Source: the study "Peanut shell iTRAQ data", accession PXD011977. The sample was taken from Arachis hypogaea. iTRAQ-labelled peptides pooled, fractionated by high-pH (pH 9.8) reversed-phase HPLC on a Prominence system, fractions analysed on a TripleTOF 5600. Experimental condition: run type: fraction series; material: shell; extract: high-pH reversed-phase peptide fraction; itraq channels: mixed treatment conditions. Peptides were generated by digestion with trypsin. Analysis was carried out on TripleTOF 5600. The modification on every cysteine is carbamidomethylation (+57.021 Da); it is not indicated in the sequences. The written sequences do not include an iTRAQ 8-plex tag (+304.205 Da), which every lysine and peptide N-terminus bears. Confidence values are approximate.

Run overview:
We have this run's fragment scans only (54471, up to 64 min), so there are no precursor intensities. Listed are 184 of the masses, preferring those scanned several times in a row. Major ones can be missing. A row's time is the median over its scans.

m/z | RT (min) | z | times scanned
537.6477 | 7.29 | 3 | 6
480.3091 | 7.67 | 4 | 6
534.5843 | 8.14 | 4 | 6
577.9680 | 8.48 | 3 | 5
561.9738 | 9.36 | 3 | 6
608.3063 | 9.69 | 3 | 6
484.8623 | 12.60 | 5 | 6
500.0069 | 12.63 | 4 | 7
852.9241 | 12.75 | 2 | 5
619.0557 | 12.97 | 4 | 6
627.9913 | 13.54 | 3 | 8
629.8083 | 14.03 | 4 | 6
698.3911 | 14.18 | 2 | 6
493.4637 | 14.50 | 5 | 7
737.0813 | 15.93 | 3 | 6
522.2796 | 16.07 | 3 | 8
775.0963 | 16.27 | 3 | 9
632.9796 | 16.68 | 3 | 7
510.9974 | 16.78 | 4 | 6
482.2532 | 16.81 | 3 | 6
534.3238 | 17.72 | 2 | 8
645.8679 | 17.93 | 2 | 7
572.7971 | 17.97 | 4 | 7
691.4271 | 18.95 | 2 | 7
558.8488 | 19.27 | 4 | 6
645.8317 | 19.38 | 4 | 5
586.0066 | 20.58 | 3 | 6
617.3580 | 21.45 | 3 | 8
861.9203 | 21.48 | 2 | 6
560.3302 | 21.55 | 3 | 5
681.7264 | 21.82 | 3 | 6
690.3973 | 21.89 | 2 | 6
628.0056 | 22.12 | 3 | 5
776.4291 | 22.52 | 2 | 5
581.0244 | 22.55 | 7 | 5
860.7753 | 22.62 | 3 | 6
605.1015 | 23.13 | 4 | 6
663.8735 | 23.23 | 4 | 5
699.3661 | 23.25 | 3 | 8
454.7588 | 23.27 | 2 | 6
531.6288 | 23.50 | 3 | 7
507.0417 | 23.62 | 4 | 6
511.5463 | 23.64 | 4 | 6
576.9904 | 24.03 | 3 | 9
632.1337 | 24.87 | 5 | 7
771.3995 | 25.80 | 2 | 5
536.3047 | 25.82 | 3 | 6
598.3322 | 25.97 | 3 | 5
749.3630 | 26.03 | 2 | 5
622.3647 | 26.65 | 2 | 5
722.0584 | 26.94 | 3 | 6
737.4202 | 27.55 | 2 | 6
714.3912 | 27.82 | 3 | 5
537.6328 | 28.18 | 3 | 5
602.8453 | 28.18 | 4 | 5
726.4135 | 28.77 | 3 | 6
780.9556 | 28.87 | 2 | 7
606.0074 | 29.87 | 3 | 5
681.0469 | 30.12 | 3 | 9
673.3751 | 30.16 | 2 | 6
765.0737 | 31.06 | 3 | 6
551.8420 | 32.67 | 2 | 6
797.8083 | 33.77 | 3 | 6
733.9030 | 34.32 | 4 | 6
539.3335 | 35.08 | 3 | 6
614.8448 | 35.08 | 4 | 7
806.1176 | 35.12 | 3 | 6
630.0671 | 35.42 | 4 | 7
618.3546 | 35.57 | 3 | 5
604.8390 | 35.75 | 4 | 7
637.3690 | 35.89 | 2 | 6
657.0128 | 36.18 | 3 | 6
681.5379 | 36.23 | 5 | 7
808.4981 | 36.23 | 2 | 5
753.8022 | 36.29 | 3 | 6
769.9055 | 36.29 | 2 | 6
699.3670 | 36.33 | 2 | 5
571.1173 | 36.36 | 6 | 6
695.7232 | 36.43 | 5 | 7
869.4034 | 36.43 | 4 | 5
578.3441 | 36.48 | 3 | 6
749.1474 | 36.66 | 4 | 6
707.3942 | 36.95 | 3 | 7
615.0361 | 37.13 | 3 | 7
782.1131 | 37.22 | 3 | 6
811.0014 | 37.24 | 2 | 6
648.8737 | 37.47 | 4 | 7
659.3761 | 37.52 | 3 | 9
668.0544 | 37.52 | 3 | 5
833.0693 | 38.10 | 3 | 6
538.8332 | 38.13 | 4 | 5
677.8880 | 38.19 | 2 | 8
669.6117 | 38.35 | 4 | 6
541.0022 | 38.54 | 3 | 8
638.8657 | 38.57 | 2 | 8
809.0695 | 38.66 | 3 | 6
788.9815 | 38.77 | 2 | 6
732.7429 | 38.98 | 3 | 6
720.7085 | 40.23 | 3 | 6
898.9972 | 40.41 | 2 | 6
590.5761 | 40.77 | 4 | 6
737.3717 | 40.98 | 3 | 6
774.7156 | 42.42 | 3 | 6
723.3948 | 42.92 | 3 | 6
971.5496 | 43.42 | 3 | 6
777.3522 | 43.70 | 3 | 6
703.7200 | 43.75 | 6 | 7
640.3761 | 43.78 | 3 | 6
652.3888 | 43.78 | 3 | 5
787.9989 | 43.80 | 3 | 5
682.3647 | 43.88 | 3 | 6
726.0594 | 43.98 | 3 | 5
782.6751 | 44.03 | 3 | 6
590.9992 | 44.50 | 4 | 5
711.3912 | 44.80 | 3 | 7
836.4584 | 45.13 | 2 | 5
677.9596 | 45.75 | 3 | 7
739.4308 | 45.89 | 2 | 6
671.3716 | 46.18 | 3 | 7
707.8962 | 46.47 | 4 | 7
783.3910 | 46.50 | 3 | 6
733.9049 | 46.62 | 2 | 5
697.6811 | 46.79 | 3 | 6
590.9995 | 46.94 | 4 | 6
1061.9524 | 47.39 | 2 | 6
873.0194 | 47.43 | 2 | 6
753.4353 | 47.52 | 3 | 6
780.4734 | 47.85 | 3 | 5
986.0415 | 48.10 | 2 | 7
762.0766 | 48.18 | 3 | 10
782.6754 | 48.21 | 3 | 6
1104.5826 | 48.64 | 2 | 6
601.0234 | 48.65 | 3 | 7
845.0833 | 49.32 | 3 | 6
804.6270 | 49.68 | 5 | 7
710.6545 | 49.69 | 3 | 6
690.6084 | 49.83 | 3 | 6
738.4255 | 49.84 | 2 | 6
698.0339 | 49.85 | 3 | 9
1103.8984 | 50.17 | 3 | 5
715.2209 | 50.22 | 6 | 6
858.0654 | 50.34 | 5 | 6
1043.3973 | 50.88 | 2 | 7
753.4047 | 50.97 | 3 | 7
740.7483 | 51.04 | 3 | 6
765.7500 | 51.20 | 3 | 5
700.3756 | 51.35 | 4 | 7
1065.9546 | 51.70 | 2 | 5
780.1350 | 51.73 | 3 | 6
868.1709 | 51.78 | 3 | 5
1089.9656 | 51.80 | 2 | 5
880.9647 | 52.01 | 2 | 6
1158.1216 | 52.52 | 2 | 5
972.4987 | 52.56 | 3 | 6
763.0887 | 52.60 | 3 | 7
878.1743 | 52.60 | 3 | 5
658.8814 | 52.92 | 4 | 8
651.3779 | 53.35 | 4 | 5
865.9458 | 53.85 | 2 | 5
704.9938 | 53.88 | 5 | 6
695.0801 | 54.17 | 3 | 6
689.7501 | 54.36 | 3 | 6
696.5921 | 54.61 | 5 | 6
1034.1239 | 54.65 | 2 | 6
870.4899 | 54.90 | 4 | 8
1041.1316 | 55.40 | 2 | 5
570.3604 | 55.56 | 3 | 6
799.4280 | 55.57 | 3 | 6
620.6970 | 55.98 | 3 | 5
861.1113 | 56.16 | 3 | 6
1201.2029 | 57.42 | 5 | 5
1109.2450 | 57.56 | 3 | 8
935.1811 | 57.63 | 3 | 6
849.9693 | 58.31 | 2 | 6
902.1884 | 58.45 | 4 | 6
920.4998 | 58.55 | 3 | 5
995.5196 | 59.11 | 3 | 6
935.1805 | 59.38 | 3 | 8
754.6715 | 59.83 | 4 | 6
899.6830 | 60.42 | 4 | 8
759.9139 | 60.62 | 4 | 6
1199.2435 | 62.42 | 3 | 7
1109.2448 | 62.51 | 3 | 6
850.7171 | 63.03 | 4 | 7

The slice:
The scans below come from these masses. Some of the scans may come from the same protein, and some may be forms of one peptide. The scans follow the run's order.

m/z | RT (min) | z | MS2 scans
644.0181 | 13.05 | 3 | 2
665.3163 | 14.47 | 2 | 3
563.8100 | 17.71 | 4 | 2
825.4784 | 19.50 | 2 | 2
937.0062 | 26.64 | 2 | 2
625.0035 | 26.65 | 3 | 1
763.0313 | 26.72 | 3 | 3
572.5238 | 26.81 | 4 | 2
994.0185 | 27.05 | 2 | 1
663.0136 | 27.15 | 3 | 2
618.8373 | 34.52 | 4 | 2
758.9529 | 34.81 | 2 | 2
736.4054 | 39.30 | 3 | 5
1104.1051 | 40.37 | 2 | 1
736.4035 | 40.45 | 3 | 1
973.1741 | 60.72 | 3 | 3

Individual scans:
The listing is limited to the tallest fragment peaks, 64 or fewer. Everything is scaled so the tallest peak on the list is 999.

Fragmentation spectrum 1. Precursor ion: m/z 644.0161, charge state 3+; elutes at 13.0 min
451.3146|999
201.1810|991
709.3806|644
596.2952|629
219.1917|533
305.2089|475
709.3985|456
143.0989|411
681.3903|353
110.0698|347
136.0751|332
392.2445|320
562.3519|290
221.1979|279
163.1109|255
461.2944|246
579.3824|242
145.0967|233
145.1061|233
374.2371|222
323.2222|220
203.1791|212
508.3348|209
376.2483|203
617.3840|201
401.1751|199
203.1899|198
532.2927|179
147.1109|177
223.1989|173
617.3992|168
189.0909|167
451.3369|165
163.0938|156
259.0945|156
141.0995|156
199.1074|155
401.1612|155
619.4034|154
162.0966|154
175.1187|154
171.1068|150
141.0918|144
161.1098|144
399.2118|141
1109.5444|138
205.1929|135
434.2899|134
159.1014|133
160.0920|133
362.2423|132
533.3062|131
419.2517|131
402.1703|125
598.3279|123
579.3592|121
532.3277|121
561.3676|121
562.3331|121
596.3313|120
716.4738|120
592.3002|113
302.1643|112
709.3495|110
First choice: SM[+15.9949]GLPTSDELQK [very high, 99%]
Source protein: CS domain-containing protein (Ahy_A08g038016, A0A445BSD7)
Matched peaks:
y1: 451.3146
y2: 579.3824
b1: 392.2445
b3: 596.2952
b4: 709.3806
b8: 1109.5444
y1-NH3: 434.2899
y2-H2O: 561.3676
y2-NH3: 562.3519
a4: 681.3903
cleaved tag: 305.2089

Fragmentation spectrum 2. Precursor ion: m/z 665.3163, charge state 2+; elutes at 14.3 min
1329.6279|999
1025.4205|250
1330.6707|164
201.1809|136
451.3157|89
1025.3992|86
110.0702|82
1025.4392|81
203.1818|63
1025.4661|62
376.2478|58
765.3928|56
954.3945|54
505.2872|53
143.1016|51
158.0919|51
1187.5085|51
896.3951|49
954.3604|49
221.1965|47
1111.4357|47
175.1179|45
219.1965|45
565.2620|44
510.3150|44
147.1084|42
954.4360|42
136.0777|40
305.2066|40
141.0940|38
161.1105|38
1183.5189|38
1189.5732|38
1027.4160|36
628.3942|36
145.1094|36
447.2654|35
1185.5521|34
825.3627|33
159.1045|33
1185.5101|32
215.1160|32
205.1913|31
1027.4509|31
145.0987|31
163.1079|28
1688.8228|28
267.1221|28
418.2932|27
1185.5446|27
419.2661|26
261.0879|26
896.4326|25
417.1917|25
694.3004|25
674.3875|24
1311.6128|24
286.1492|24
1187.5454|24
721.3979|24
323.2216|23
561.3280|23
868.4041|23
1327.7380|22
First choice: AEMEMMAGR [high, 90%]
Source protein: Aspartate aminotransferase (Ahy_A06g030505, A0A445CWF5)
Matched peaks:
y1: 175.1179
y5: 565.2620
y6: 694.3004
y8: 954.3945
b1: 376.2478
b2: 505.2872
b5: 896.4326
b6: 1027.4509
y1-NH3: 158.0919
y2-NH3: 215.1160
y3-NH3: 286.1492
y4-NH3: 417.1917
prec: 1329.6279

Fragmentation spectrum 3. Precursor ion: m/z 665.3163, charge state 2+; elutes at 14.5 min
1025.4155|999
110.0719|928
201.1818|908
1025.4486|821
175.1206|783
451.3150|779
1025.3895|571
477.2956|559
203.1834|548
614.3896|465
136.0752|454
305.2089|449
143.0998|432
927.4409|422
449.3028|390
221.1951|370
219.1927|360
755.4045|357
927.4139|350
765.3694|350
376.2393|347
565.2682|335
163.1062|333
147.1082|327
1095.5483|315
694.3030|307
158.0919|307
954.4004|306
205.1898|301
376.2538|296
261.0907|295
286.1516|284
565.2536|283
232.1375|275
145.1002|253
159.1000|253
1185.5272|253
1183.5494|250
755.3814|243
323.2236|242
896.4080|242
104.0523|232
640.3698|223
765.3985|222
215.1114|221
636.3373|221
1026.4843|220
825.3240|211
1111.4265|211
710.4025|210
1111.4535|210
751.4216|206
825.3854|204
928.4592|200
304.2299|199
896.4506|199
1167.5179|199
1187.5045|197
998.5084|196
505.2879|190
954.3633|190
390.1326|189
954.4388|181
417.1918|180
Same precursor as scan 2 and at about the same time. Shared peaks include scan 2's b1, b2, y1, y5, y6 and y8.
First choice: AEMEMMAGR [very high, 99%]
Source protein: Aspartate aminotransferase (Ahy_A06g030505, A0A445CWF5)
Matched peaks:
y1: 175.1206
y2: 232.1375
y5: 565.2536
y6: 694.3030
y8: 954.4004
b1: 376.2538
b2: 505.2879
b3: 636.3373
b4: 765.3694
b5: 896.4080
y1-NH3: 158.0919
y2-NH3: 215.1114
y3-NH3: 286.1516
y4-NH3: 417.1918
a2: 477.2956
int EME: 390.1326
M immonium: 104.0523

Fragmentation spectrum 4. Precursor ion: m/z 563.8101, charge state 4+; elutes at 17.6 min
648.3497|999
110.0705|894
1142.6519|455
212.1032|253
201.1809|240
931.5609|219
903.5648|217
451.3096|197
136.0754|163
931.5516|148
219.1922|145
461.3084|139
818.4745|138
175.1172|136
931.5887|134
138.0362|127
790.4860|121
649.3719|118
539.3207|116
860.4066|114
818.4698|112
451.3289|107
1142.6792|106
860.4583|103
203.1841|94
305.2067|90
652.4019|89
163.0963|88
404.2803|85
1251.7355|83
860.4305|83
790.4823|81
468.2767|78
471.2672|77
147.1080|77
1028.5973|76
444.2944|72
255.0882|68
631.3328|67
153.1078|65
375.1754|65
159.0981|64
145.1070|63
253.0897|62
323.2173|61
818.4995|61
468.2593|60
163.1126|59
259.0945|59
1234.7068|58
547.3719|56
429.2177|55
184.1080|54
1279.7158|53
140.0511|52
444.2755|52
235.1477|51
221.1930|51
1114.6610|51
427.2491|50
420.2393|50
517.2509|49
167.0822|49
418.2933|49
First choice: RPPYIPNHIPDPNYVR [very high, 99%]
Source protein: 2-isopropylmalate synthase (Ahy_B09g099473, A0A444XTV0)
Matched peaks:
y1: 175.1172
y5: 648.3497
y7: 860.4305
b1: 461.3084
b4: 818.4745
b5: 931.5609
b6: 1028.5973
b7: 1142.6519
b8: 1279.7158
b8³⁺: 427.2491
a4: 790.4823
a5: 903.5648
a7: 1114.6610
int PN-CO: 184.1080
int PN: 212.1032
H immonium: 110.0705
Y immonium: 136.0754

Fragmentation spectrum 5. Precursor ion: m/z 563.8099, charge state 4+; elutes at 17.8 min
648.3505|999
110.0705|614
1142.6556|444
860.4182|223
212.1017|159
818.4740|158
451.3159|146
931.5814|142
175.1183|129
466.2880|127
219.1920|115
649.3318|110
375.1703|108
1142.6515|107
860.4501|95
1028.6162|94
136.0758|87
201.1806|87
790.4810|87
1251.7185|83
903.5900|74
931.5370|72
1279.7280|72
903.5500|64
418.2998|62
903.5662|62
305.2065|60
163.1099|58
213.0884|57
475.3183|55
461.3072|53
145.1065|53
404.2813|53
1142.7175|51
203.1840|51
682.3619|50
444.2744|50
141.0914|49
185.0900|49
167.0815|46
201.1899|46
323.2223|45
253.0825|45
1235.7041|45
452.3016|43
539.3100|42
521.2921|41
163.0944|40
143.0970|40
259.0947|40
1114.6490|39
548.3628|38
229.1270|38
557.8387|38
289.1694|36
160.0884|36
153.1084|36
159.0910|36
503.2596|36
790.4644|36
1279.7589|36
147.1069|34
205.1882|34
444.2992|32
Same precursor as scan 4 and at about the same time. The peaks in common include that scan's b4, b5, b6, b7, b8, y1, y5 and y7.
First choice: RPPYIPNHIPDPNYVR [very high, 99%]
Source protein: 2-isopropylmalate synthase (Ahy_B09g099473, A0A444XTV0)
Matched peaks:
y1: 175.1183
y5: 648.3505
y7: 860.4182
b1: 461.3072
b4: 818.4740
b5: 931.5814
b5²⁺: 466.2880
b6: 1028.6162
b7: 1142.6556
b8: 1279.7280
a4: 790.4810
a5: 903.5662
a8: 1251.7185
int PD-CO: 185.0900
int PN: 212.1017
int PD: 213.0884
H immonium: 110.0705
Y immonium: 136.0758

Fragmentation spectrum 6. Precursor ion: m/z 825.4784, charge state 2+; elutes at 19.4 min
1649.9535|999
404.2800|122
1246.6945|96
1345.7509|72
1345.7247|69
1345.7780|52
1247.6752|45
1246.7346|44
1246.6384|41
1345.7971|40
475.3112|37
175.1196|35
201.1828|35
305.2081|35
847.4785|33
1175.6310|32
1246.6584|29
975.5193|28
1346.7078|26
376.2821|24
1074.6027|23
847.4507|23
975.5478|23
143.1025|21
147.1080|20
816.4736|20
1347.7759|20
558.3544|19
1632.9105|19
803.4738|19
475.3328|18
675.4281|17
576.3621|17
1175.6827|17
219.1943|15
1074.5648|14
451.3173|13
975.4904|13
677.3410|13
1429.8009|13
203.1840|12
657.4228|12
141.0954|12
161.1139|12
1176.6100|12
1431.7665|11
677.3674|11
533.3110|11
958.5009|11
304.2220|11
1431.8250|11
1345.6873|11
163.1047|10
First choice: VATVQGLSGTGSLR [very high, 99%]
Source protein: Aspartate aminotransferase (Ahy_A06g030505, A0A445CWF5)
Matched peaks:
y1: 175.1196
y5: 533.3110
y7: 677.3674
y9: 847.4507
y10: 975.5193
y11: 1074.6027
y12: 1175.6310
y13: 1246.6584
b1: 404.2800
b2: 475.3112
b3: 576.3621
b4: 675.4281
y10-NH3: 958.5009
b3-H2O: 558.3544
b4-H2O: 657.4228
b12-NH3: 1345.7247
a1: 376.2821
prec-H2O²⁺: 816.4736

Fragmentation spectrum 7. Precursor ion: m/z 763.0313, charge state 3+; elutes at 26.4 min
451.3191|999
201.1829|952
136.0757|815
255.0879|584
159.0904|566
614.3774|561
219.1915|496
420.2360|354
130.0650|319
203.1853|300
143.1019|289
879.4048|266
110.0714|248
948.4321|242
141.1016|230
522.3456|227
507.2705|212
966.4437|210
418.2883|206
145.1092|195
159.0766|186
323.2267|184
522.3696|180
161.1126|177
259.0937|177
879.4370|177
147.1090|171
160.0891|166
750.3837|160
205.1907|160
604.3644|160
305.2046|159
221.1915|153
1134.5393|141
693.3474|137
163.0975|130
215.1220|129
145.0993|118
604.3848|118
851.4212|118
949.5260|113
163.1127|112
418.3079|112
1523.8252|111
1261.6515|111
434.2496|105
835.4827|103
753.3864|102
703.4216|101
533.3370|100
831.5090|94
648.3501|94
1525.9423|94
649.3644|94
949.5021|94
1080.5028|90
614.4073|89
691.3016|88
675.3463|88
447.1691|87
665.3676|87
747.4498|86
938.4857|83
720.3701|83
First choice: N[+0.9840]SWGESWGEDGYYK [very high, 99%]
Source protein: Cysteine proteinase (Ahy_B06g079858, A0A444YGD5)
Matched peaks:
y1: 451.3191
y2: 614.3774
y5: 949.5021
b1: 420.2360
b2: 507.2705
b3: 693.3474
b4: 750.3837
b5: 879.4048
b6: 966.4437
b3-H2O: 675.3463
b6-H2O: 948.4321
a3: 665.3676
a5: 851.4212
Y immonium: 136.0757
W immonium: 159.0904

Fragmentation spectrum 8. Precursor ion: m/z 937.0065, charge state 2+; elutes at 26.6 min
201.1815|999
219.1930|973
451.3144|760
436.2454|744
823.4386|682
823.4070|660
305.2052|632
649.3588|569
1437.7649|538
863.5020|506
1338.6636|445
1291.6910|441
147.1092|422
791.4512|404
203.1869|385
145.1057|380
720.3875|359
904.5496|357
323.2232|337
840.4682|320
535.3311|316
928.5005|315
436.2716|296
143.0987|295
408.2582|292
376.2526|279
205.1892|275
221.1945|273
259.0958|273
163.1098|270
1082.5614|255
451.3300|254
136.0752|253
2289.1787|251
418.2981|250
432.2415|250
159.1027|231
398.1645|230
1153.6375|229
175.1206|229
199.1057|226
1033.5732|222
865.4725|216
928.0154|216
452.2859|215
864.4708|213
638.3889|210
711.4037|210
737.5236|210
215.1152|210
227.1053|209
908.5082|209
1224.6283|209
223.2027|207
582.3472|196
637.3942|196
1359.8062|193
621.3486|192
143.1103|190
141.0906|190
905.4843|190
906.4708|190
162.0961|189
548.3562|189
First choice: MVNAALEEEMK [very high, 99%]
Source protein: Uncharacterized protein (Ahy_B05g076708, A0A444Z3W0)
Matched peaks:
y1: 451.3144
y2: 582.3472
y3: 711.4037
y6: 1082.5614
y8: 1224.6283
y9: 1338.6636
y10: 1437.7649
b1: 436.2454
b2: 535.3311
b3: 649.3588
b4: 720.3875
b5: 791.4512
b7: 1033.5732
y4-NH3: 823.4070
a1: 408.2582
prec-H2O²⁺: 928.0154
prec-NH3²⁺: 928.5005

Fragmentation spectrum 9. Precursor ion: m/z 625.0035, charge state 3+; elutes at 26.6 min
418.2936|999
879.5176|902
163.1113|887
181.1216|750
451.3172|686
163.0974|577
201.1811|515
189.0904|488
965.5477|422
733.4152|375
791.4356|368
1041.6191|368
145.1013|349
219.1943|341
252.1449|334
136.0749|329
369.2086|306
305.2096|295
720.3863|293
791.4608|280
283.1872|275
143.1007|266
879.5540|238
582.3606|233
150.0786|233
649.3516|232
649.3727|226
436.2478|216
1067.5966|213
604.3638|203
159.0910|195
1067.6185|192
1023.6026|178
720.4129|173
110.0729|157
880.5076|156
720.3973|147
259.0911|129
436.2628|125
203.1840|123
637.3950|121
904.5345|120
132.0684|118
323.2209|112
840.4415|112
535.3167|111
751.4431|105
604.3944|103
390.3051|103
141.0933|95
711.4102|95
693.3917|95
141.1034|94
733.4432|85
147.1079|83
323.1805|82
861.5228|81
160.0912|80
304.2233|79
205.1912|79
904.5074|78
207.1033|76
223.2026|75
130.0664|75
The same neutral mass as scan 8, at another charge and at about the same time. Shared peaks include that scan's b1, b3, b4, b5, y1, y2 and y3.
First choice: MVNAALEEEMK [very high, 99%]
Source protein: Uncharacterized protein (Ahy_B05g076708, A0A444Z3W0)
Matched peaks:
y1: 451.3172
y2: 582.3606
y3: 711.4102
y4: 840.4415
b1: 436.2478
b2: 535.3167
b3: 649.3727
b4: 720.3973
b5: 791.4356
b6: 904.5345
y3-H2O: 693.3917
cleaved tag: 305.2096

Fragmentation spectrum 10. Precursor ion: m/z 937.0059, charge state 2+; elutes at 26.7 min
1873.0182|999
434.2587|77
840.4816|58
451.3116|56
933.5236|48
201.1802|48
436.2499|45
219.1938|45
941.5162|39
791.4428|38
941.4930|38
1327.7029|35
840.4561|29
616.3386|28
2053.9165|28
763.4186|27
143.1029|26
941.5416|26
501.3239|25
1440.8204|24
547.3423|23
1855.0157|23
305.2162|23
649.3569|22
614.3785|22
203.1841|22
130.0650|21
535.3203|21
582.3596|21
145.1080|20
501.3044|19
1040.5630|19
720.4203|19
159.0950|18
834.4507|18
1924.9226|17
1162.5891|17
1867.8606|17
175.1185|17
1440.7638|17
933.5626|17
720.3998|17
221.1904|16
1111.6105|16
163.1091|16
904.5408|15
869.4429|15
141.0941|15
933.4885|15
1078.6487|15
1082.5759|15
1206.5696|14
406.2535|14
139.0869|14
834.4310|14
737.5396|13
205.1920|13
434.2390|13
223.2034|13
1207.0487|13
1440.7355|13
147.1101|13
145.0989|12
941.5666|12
The same precursor as scan 8 and at about the same time. The peaks in common include that scan's b1, b2, b3, b4, b5, y1, y2 and y6.
First choice: MVNAALEEEMK [high, 90%]
Source protein: Uncharacterized protein (Ahy_B05g076708, A0A444Z3W0)
Matched peaks:
y1: 451.3116
y2: 582.3596
y4: 840.4561
y6: 1082.5759
b1: 436.2499
b2: 535.3203
b3: 649.3569
b4: 720.3998
b5: 791.4428
b6: 904.5408
b8: 1162.5891
Apparently also in the isolation window: EISEAVPIDDVAGVR, charge 2, m/z 937.51; its peaks: y1 175.1185, b2 547.3423, y6 616.3386, b5 834.4507, b6 933.5236, y11 1111.6105, y14 1440.7638

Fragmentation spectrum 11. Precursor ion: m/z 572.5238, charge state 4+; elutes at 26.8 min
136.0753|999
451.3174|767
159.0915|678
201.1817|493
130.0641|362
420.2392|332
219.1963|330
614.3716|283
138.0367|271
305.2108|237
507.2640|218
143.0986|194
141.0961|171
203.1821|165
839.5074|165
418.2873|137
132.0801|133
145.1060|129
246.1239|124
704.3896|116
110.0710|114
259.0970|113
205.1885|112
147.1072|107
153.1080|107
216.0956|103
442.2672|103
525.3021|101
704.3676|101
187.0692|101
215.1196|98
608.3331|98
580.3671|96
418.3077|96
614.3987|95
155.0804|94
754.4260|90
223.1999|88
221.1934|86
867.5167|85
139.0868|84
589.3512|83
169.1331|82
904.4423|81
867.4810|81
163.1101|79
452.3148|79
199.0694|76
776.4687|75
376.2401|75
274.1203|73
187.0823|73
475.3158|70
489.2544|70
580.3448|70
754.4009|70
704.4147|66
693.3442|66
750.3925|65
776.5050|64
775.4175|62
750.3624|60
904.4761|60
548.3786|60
Same neutral mass as scan 7, at another charge and at about the same time. Shared peaks include that scan's b1, b2, b3, y1 and y2.
First choice: N[+0.9840]SWGESWGEDGYYK [moderate, 70%]; or anything else [very low, 30%]
Source protein: Cysteine proteinase (Ahy_B06g079858, A0A444YGD5), if the peptide is right
Matched peaks:
y1: 451.3174
y2: 614.3716
b1: 420.2392
b2: 507.2640
b3: 693.3442
b4: 750.3624
b2-H2O: 489.2544
Y immonium: 136.0753
W immonium: 159.0915
cleaved tag: 305.2108

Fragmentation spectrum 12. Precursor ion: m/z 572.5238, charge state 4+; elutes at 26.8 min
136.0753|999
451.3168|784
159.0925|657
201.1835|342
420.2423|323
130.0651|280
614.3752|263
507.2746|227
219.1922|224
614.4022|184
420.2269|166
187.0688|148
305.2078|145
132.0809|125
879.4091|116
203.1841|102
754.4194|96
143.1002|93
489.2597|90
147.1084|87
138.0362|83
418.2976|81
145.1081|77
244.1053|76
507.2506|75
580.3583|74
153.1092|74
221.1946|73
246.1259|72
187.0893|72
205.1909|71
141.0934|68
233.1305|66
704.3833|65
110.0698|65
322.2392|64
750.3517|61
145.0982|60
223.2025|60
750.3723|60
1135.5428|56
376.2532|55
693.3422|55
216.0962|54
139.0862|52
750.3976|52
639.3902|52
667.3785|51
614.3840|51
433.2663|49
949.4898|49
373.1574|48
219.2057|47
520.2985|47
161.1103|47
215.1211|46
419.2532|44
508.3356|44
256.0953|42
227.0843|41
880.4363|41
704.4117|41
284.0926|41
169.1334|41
Same neutral mass as scan 7, at another charge and at about the same time. Recurring here: that scan's b1, b2, b3, b4, b5, y1, y2 and y5.
First choice: N[+0.9840]SWGESWGEDGYYK [very high, 98%]
Source protein: Cysteine proteinase (Ahy_B06g079858, A0A444YGD5)
Matched peaks:
y1: 451.3168
y2: 614.3840
y5: 949.4898
y7: 1135.5428
b1: 420.2423
b2: 507.2746
b3: 693.3422
b4: 750.3723
b5: 879.4091
b2-H2O: 489.2597
int GE: 187.0688
int WG: 244.1053
Y immonium: 136.0753
W immonium: 159.0925

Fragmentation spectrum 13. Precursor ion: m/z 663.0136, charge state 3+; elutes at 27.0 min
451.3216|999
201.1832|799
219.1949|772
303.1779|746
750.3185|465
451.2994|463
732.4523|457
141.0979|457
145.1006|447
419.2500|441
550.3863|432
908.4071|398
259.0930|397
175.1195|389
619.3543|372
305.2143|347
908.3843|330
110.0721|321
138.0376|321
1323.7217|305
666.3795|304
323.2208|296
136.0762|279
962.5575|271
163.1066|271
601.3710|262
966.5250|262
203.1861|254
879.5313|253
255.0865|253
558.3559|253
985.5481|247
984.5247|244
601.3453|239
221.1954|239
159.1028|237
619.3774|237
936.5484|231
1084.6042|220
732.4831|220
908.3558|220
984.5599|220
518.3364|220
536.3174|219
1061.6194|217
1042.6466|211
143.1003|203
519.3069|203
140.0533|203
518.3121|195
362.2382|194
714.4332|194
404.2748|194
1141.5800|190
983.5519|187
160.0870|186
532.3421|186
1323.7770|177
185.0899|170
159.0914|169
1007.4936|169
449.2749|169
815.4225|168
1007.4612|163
First choice: NVTIFTVGTGGMSDQR [very high, 99%]
Source protein: Single-stranded DNA-binding protein (Ahy_A02g007483, A0A445ED05)
Matched peaks:
y1: 175.1195
y2: 303.1779
y7: 750.3185
y9: 908.3843
y10: 1007.4612
b1: 419.2500
b3: 619.3774
b4: 732.4523
b5: 879.5313
b3-H2O: 601.3710
b4-H2O: 714.4332
b6-H2O: 962.5575
b7-H2O: 1061.6194
cleaved tag: 305.2143

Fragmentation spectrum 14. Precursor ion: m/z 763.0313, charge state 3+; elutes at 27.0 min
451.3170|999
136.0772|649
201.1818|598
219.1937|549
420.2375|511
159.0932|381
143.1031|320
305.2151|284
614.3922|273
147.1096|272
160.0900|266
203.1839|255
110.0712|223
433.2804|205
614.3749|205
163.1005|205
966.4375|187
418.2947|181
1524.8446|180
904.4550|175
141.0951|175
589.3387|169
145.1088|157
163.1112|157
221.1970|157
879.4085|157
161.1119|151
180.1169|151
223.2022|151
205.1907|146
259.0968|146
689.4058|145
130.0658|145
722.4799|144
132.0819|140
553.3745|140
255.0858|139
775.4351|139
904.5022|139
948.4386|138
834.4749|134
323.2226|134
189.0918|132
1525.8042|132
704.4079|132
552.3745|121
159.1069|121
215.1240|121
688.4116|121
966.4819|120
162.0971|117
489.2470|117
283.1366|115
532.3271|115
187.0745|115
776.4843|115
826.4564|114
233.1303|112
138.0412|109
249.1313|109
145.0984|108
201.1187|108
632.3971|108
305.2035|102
The same precursor as scan 7. Recurring here: that scan's b1, b5, b6, y1 and y2.
First choice: N[+0.9840]SWGESWGEDGYYK [moderate, 80%]; or anything else [very low, 20%]
Source protein: Cysteine proteinase (Ahy_B06g079858, A0A444YGD5), if the peptide is right
Matched peaks:
y1: 451.3170
y2: 614.3749
y4: 834.4749
b1: 420.2375
b5: 879.4085
b6: 966.4375
b6-H2O: 948.4386
Y immonium: 136.0772
W immonium: 159.0932

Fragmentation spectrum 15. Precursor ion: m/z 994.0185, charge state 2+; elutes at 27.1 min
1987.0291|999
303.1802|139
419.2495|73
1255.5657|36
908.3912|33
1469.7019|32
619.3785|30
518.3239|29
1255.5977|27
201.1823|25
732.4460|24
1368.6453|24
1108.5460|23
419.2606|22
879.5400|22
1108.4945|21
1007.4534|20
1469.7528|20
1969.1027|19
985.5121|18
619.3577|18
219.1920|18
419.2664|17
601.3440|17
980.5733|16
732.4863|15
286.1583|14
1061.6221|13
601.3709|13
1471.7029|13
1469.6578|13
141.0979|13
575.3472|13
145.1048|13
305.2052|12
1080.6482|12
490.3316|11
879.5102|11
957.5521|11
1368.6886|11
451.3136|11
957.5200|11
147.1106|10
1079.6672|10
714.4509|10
The same neutral mass as scan 13, at another charge and at about the same time. Shared peaks include scan 13's b1, b3, b4, y2, y9 and y10.
First choice: NVTIFTVGTGGMSDQR [very high, 99%]
Source protein: Single-stranded DNA-binding protein (Ahy_A02g007483, A0A445ED05)
Matched peaks:
y2: 303.1802
y9: 908.3912
y10: 1007.4534
y11: 1108.4945
y12: 1255.5657
y13: 1368.6453
y14: 1469.7019
b1: 419.2606
b2: 518.3239
b3: 619.3785
b4: 732.4460
b5: 879.5102
b6: 980.5733
b3-H2O: 601.3709
b4-H2O: 714.4509
b7-H2O: 1061.6221
a2: 490.3316
prec-NH3²⁺: 985.5121
prec: 1987.0291

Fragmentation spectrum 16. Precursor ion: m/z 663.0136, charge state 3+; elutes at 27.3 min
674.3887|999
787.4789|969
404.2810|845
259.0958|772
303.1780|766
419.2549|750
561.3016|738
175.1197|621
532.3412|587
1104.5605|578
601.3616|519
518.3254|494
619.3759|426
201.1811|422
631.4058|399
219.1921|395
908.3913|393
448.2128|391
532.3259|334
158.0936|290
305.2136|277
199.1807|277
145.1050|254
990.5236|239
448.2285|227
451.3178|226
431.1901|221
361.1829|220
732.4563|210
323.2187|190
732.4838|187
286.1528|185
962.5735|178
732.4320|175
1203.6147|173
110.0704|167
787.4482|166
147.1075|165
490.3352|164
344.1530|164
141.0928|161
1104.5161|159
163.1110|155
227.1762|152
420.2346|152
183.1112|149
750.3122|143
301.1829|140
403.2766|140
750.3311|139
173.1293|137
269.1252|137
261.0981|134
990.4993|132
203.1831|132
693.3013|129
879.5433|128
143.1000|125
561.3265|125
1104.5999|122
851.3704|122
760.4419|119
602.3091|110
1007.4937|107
The same precursor as scan 13 and at about the same time. The peaks in common include that scan's b1, b3, b4, y1, y2 and y9.
First choice: NVTIFTVGTGGMSDQR [very high, 99%]
Source protein: Single-stranded DNA-binding protein (Ahy_A02g007483, A0A445ED05)
Matched peaks:
y1: 175.1197
y2: 303.1780
y6: 693.3013
y8: 851.3704
y9: 908.3913
b1: 419.2549
b2: 518.3254
b3: 619.3759
b4: 732.4563
y1-NH3: 158.0936
y2-NH3: 286.1528
b3-H2O: 601.3616
b6-H2O: 962.5735
a2: 490.3352
cleaved tag: 305.2136

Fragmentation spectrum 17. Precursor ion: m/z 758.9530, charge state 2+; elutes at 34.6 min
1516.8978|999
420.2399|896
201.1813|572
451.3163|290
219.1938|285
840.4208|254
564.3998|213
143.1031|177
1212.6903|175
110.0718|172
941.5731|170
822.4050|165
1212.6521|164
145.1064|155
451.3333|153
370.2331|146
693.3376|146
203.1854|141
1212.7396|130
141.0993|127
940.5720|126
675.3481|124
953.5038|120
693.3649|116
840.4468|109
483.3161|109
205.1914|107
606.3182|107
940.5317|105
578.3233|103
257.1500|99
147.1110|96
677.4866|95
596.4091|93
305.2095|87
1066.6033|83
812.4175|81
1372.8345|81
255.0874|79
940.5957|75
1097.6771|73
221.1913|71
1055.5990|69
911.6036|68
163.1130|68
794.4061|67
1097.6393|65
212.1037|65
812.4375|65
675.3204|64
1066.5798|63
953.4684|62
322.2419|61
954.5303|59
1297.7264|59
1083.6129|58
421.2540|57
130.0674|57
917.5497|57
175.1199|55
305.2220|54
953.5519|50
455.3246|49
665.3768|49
First choice: DWSFILK [very high, 99%]
Source protein: Aspartate aminotransferase (Ahy_A06g030505, A0A445CWF5)
Matched peaks:
y1: 451.3163
y2: 564.3998
y3: 677.4866
y5: 911.6036
y6: 1097.6771
b1: 420.2399
b2: 606.3182
b3: 693.3376
b4: 840.4208
b5: 953.5038
b6: 1066.5798
b3-H2O: 675.3481
b4-H2O: 822.4050
a2: 578.3233
prec: 1516.8978

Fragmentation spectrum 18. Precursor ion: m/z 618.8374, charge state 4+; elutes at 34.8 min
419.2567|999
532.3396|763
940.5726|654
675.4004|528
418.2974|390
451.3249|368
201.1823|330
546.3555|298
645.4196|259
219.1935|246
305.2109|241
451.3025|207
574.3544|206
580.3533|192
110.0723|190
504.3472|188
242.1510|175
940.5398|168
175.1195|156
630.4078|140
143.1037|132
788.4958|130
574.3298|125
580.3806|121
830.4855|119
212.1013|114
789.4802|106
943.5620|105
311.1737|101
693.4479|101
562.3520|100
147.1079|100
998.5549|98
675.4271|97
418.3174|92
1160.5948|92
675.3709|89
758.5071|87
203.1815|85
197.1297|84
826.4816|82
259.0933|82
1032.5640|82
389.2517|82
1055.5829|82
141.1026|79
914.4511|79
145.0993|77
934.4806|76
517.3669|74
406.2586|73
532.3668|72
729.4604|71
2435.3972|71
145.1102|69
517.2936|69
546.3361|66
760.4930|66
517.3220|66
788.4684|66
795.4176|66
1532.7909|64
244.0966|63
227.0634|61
First choice: unidentified

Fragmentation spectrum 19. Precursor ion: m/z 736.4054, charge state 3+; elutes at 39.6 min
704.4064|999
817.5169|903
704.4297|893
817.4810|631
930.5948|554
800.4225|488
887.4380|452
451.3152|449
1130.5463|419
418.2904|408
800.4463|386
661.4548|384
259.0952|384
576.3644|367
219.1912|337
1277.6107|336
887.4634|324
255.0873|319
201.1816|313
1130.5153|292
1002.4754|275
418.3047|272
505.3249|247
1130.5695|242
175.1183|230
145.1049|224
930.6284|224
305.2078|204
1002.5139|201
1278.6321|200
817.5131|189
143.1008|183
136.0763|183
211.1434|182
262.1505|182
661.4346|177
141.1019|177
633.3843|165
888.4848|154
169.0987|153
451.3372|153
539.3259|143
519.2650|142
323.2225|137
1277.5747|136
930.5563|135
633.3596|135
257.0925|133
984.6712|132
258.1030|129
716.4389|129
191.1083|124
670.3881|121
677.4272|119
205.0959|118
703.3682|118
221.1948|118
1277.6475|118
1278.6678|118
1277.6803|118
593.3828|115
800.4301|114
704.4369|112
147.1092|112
First choice: LSAQLIFGADSPAIQESR [very high, 99%]
Source protein: a variant or close relative of Aspartate aminotransferase (Ahy_A06g030505, A0A445CWF5)
Matched peaks:
y1: 175.1183
y2: 262.1505
y6: 703.3682
y7: 800.4225
y8: 887.4634
y9: 1002.4754
y11: 1130.5463
y12: 1277.6107
b1: 418.2904
b2: 505.3249
b3: 576.3644
b4: 704.4297
b5: 817.5131
b6: 930.5948

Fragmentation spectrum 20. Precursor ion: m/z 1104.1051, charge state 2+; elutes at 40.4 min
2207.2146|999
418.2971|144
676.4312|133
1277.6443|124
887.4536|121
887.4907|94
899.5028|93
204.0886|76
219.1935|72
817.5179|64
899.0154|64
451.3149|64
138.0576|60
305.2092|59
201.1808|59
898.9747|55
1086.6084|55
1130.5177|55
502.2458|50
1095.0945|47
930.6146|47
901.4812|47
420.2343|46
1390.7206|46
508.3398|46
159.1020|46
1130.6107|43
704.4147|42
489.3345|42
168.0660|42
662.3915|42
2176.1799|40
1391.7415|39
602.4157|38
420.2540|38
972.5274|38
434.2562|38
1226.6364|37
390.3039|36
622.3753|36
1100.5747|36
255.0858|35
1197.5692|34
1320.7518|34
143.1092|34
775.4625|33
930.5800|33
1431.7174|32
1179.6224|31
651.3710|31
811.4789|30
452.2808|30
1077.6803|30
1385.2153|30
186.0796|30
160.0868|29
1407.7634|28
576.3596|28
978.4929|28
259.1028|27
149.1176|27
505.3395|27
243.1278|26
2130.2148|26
The same neutral mass as scan 19, in a different charge state. The peaks in common include scan 19's b1, b3, b4, b5, b6 and y8.
First choice: LSAQLIFGADSPAIQESR [high, 90%]
Source protein: a variant or close relative of Aspartate aminotransferase (Ahy_A06g030505, A0A445CWF5)
Matched peaks:
y8: 887.4536
y13: 1390.7206
b1: 418.2971
b3: 576.3596
b4: 704.4147
b5: 817.5179
b6: 930.5800
b7: 1077.6803
b10: 1320.7518
b11: 1407.7634
a1: 390.3039
a4: 676.4312
prec-H2O²⁺: 1095.0945
cleaved tag: 305.2092

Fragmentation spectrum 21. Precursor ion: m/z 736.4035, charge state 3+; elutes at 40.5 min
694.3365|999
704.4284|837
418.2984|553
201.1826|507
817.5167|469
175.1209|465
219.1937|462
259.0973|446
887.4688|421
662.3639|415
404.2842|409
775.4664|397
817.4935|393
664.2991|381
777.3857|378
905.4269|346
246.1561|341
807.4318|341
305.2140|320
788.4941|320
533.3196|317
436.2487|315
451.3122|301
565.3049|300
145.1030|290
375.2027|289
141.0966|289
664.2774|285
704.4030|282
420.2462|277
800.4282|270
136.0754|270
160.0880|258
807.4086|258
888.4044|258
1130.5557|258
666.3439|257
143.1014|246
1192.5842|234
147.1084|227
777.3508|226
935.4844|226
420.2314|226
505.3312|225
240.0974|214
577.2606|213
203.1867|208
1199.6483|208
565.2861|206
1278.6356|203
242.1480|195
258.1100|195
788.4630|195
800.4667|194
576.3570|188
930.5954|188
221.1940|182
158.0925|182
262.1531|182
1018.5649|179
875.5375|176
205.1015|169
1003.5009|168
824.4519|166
The same precursor as scan 19. Recurring here: that scan's b4, b5, b6, y1, y2, y7, y8 and y11.
First choice: LSAQLIFGADSPAIQESR [very high, 99%]
Source protein: a variant or close relative of Aspartate aminotransferase (Ahy_A06g030505, A0A445CWF5)
Matched peaks:
y1: 175.1209
y2: 262.1531
y7: 800.4282
y8: 887.4688
y11: 1130.5557
b1: 418.2984
b2: 505.3312
b4: 704.4284
b5: 817.5167
b6: 930.5954
y1-NH3: 158.0925
y15-H2O²⁺: 807.4086
cleaved tag: 305.2140
Apparently also in the isolation window: MEELQQELQLSSDEAR, charge 3, m/z 737.37; its peaks: y2 246.1561, y3 375.2027, y5 577.2606, b4 807.4318, b5 935.4844, b7 1192.5842

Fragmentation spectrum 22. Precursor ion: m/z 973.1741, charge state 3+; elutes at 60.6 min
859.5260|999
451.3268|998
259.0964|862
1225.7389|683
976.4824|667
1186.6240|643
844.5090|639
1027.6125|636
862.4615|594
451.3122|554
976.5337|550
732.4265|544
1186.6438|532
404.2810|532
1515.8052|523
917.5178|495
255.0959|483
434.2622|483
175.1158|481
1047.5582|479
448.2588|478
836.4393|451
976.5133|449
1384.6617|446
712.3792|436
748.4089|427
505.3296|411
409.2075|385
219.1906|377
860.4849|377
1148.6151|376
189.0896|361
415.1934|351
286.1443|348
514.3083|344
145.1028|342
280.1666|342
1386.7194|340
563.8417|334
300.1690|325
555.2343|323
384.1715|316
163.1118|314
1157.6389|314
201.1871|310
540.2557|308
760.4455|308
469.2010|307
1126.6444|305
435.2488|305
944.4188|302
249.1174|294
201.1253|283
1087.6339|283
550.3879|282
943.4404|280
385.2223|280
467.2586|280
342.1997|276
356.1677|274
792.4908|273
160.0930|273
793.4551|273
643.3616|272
First choice: EPVTLLEYSM[+15.9949]NAVTEGIDAIATTR isolated at M+3 [very low, 35%]; or EPVTLLEYSM[+15.9949]N[+0.9840]AVTEGIDAIATTR isolated at M+2 [very low, 10%]; or anything else [low, 55%]
Source protein: 2-isopropylmalate synthase (Ahy_B09g099473, A0A444XTV0), if the peptide is right
Matched peaks (first sequence):
y1: 175.1158
y4: 448.2588
y8: 860.4849
y9: 917.5178
b1: 434.2622
b5: 844.5090

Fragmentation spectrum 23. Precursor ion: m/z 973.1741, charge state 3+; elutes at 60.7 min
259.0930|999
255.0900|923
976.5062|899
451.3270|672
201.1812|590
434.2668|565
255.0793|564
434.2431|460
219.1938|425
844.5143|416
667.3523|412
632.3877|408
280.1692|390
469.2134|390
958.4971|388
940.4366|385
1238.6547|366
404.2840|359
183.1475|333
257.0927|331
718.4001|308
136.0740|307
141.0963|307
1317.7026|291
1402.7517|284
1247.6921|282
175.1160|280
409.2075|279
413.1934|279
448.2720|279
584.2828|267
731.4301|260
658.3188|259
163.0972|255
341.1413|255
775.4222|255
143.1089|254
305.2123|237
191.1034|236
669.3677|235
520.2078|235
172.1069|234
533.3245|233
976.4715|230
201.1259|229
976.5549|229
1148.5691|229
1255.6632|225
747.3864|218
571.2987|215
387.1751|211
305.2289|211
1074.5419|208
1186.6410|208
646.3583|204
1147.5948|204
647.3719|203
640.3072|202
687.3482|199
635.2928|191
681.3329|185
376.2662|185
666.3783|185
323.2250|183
First choice: EPVTLLEYSM[+15.9949]NAVTEGIDAIATTR isolated at M+3 [very low, 30%]; or EPVTLLEYSM[+15.9949]N[+0.9840]AVTEGIDAIATTR isolated at M+2 [very low, 15%]; or anything else [low, 55%]
Source protein: 2-isopropylmalate synthase (Ahy_B09g099473, A0A444XTV0), if the peptide is right
Matched peaks (first sequence):
y1: 175.1160
y7: 747.3864
y11: 1147.5948
y13: 1317.7026
b4: 731.4301
b5: 844.5143
Y immonium: 136.0740
cleaved tag: 305.2123

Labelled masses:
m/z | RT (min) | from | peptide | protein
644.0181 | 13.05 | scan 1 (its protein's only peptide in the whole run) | SM[+15.9949]GLPTSDELQK | CS domain-containing protein (A0A445BSD7) (rests on one peptide)
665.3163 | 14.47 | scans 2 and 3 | AEMEMMAGR | Aspartate aminotransferase (A0A445CWF5)
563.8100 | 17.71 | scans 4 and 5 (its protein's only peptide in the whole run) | RPPYIPNHIPDPNYVR | 2-isopropylmalate synthase (A0A444XTV0) (rests on one peptide)
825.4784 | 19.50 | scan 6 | VATVQGLSGTGSLR | Aspartate aminotransferase (A0A445CWF5)
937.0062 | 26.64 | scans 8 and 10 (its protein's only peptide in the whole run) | MVNAALEEEMK | Uncharacterized protein (A0A444Z3W0) (rests on one peptide)
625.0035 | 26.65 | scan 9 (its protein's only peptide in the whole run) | MVNAALEEEMK | Uncharacterized protein (A0A444Z3W0) (rests on one peptide)
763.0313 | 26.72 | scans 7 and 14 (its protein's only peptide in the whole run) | N[+0.9840]SWGESWGEDGYYK | Cysteine proteinase (A0A444YGD5) (rests on one peptide)
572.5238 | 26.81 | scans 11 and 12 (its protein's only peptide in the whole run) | N[+0.9840]SWGESWGEDGYYK | Cysteine proteinase (A0A444YGD5) (rests on one peptide)
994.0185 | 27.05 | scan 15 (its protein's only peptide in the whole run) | NVTIFTVGTGGMSDQR | Single-stranded DNA-binding protein (A0A445ED05) (rests on one peptide)
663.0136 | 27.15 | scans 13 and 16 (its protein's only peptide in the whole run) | NVTIFTVGTGGMSDQR | Single-stranded DNA-binding protein (A0A445ED05) (rests on one peptide)
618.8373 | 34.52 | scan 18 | unknown | -
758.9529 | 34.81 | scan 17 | DWSFILK | Aspartate aminotransferase (A0A445CWF5)
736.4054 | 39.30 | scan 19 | LSAQLIFGADSPAIQESR | a variant or close relative of Aspartate aminotransferase (A0A445CWF5)
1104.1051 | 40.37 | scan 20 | LSAQLIFGADSPAIQESR | a variant or close relative of Aspartate aminotransferase (A0A445CWF5)
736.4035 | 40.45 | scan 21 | LSAQLIFGADSPAIQESR | a variant or close relative of Aspartate aminotransferase (A0A445CWF5)
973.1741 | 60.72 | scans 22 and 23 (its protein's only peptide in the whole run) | EPVTLLEYSM[+15.9949]NAVTEGIDAIATTR isolated at M+3 (only a guess) | 2-isopropylmalate synthase (A0A444XTV0), if the peptide is right (rests on one peptide)

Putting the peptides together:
- Scans 2, 3, 6, 17, 19, 20 and 21: 4 peptides of Aspartate aminotransferase (Ahy_A06g030505, A0A445CWF5) or of its close relatives.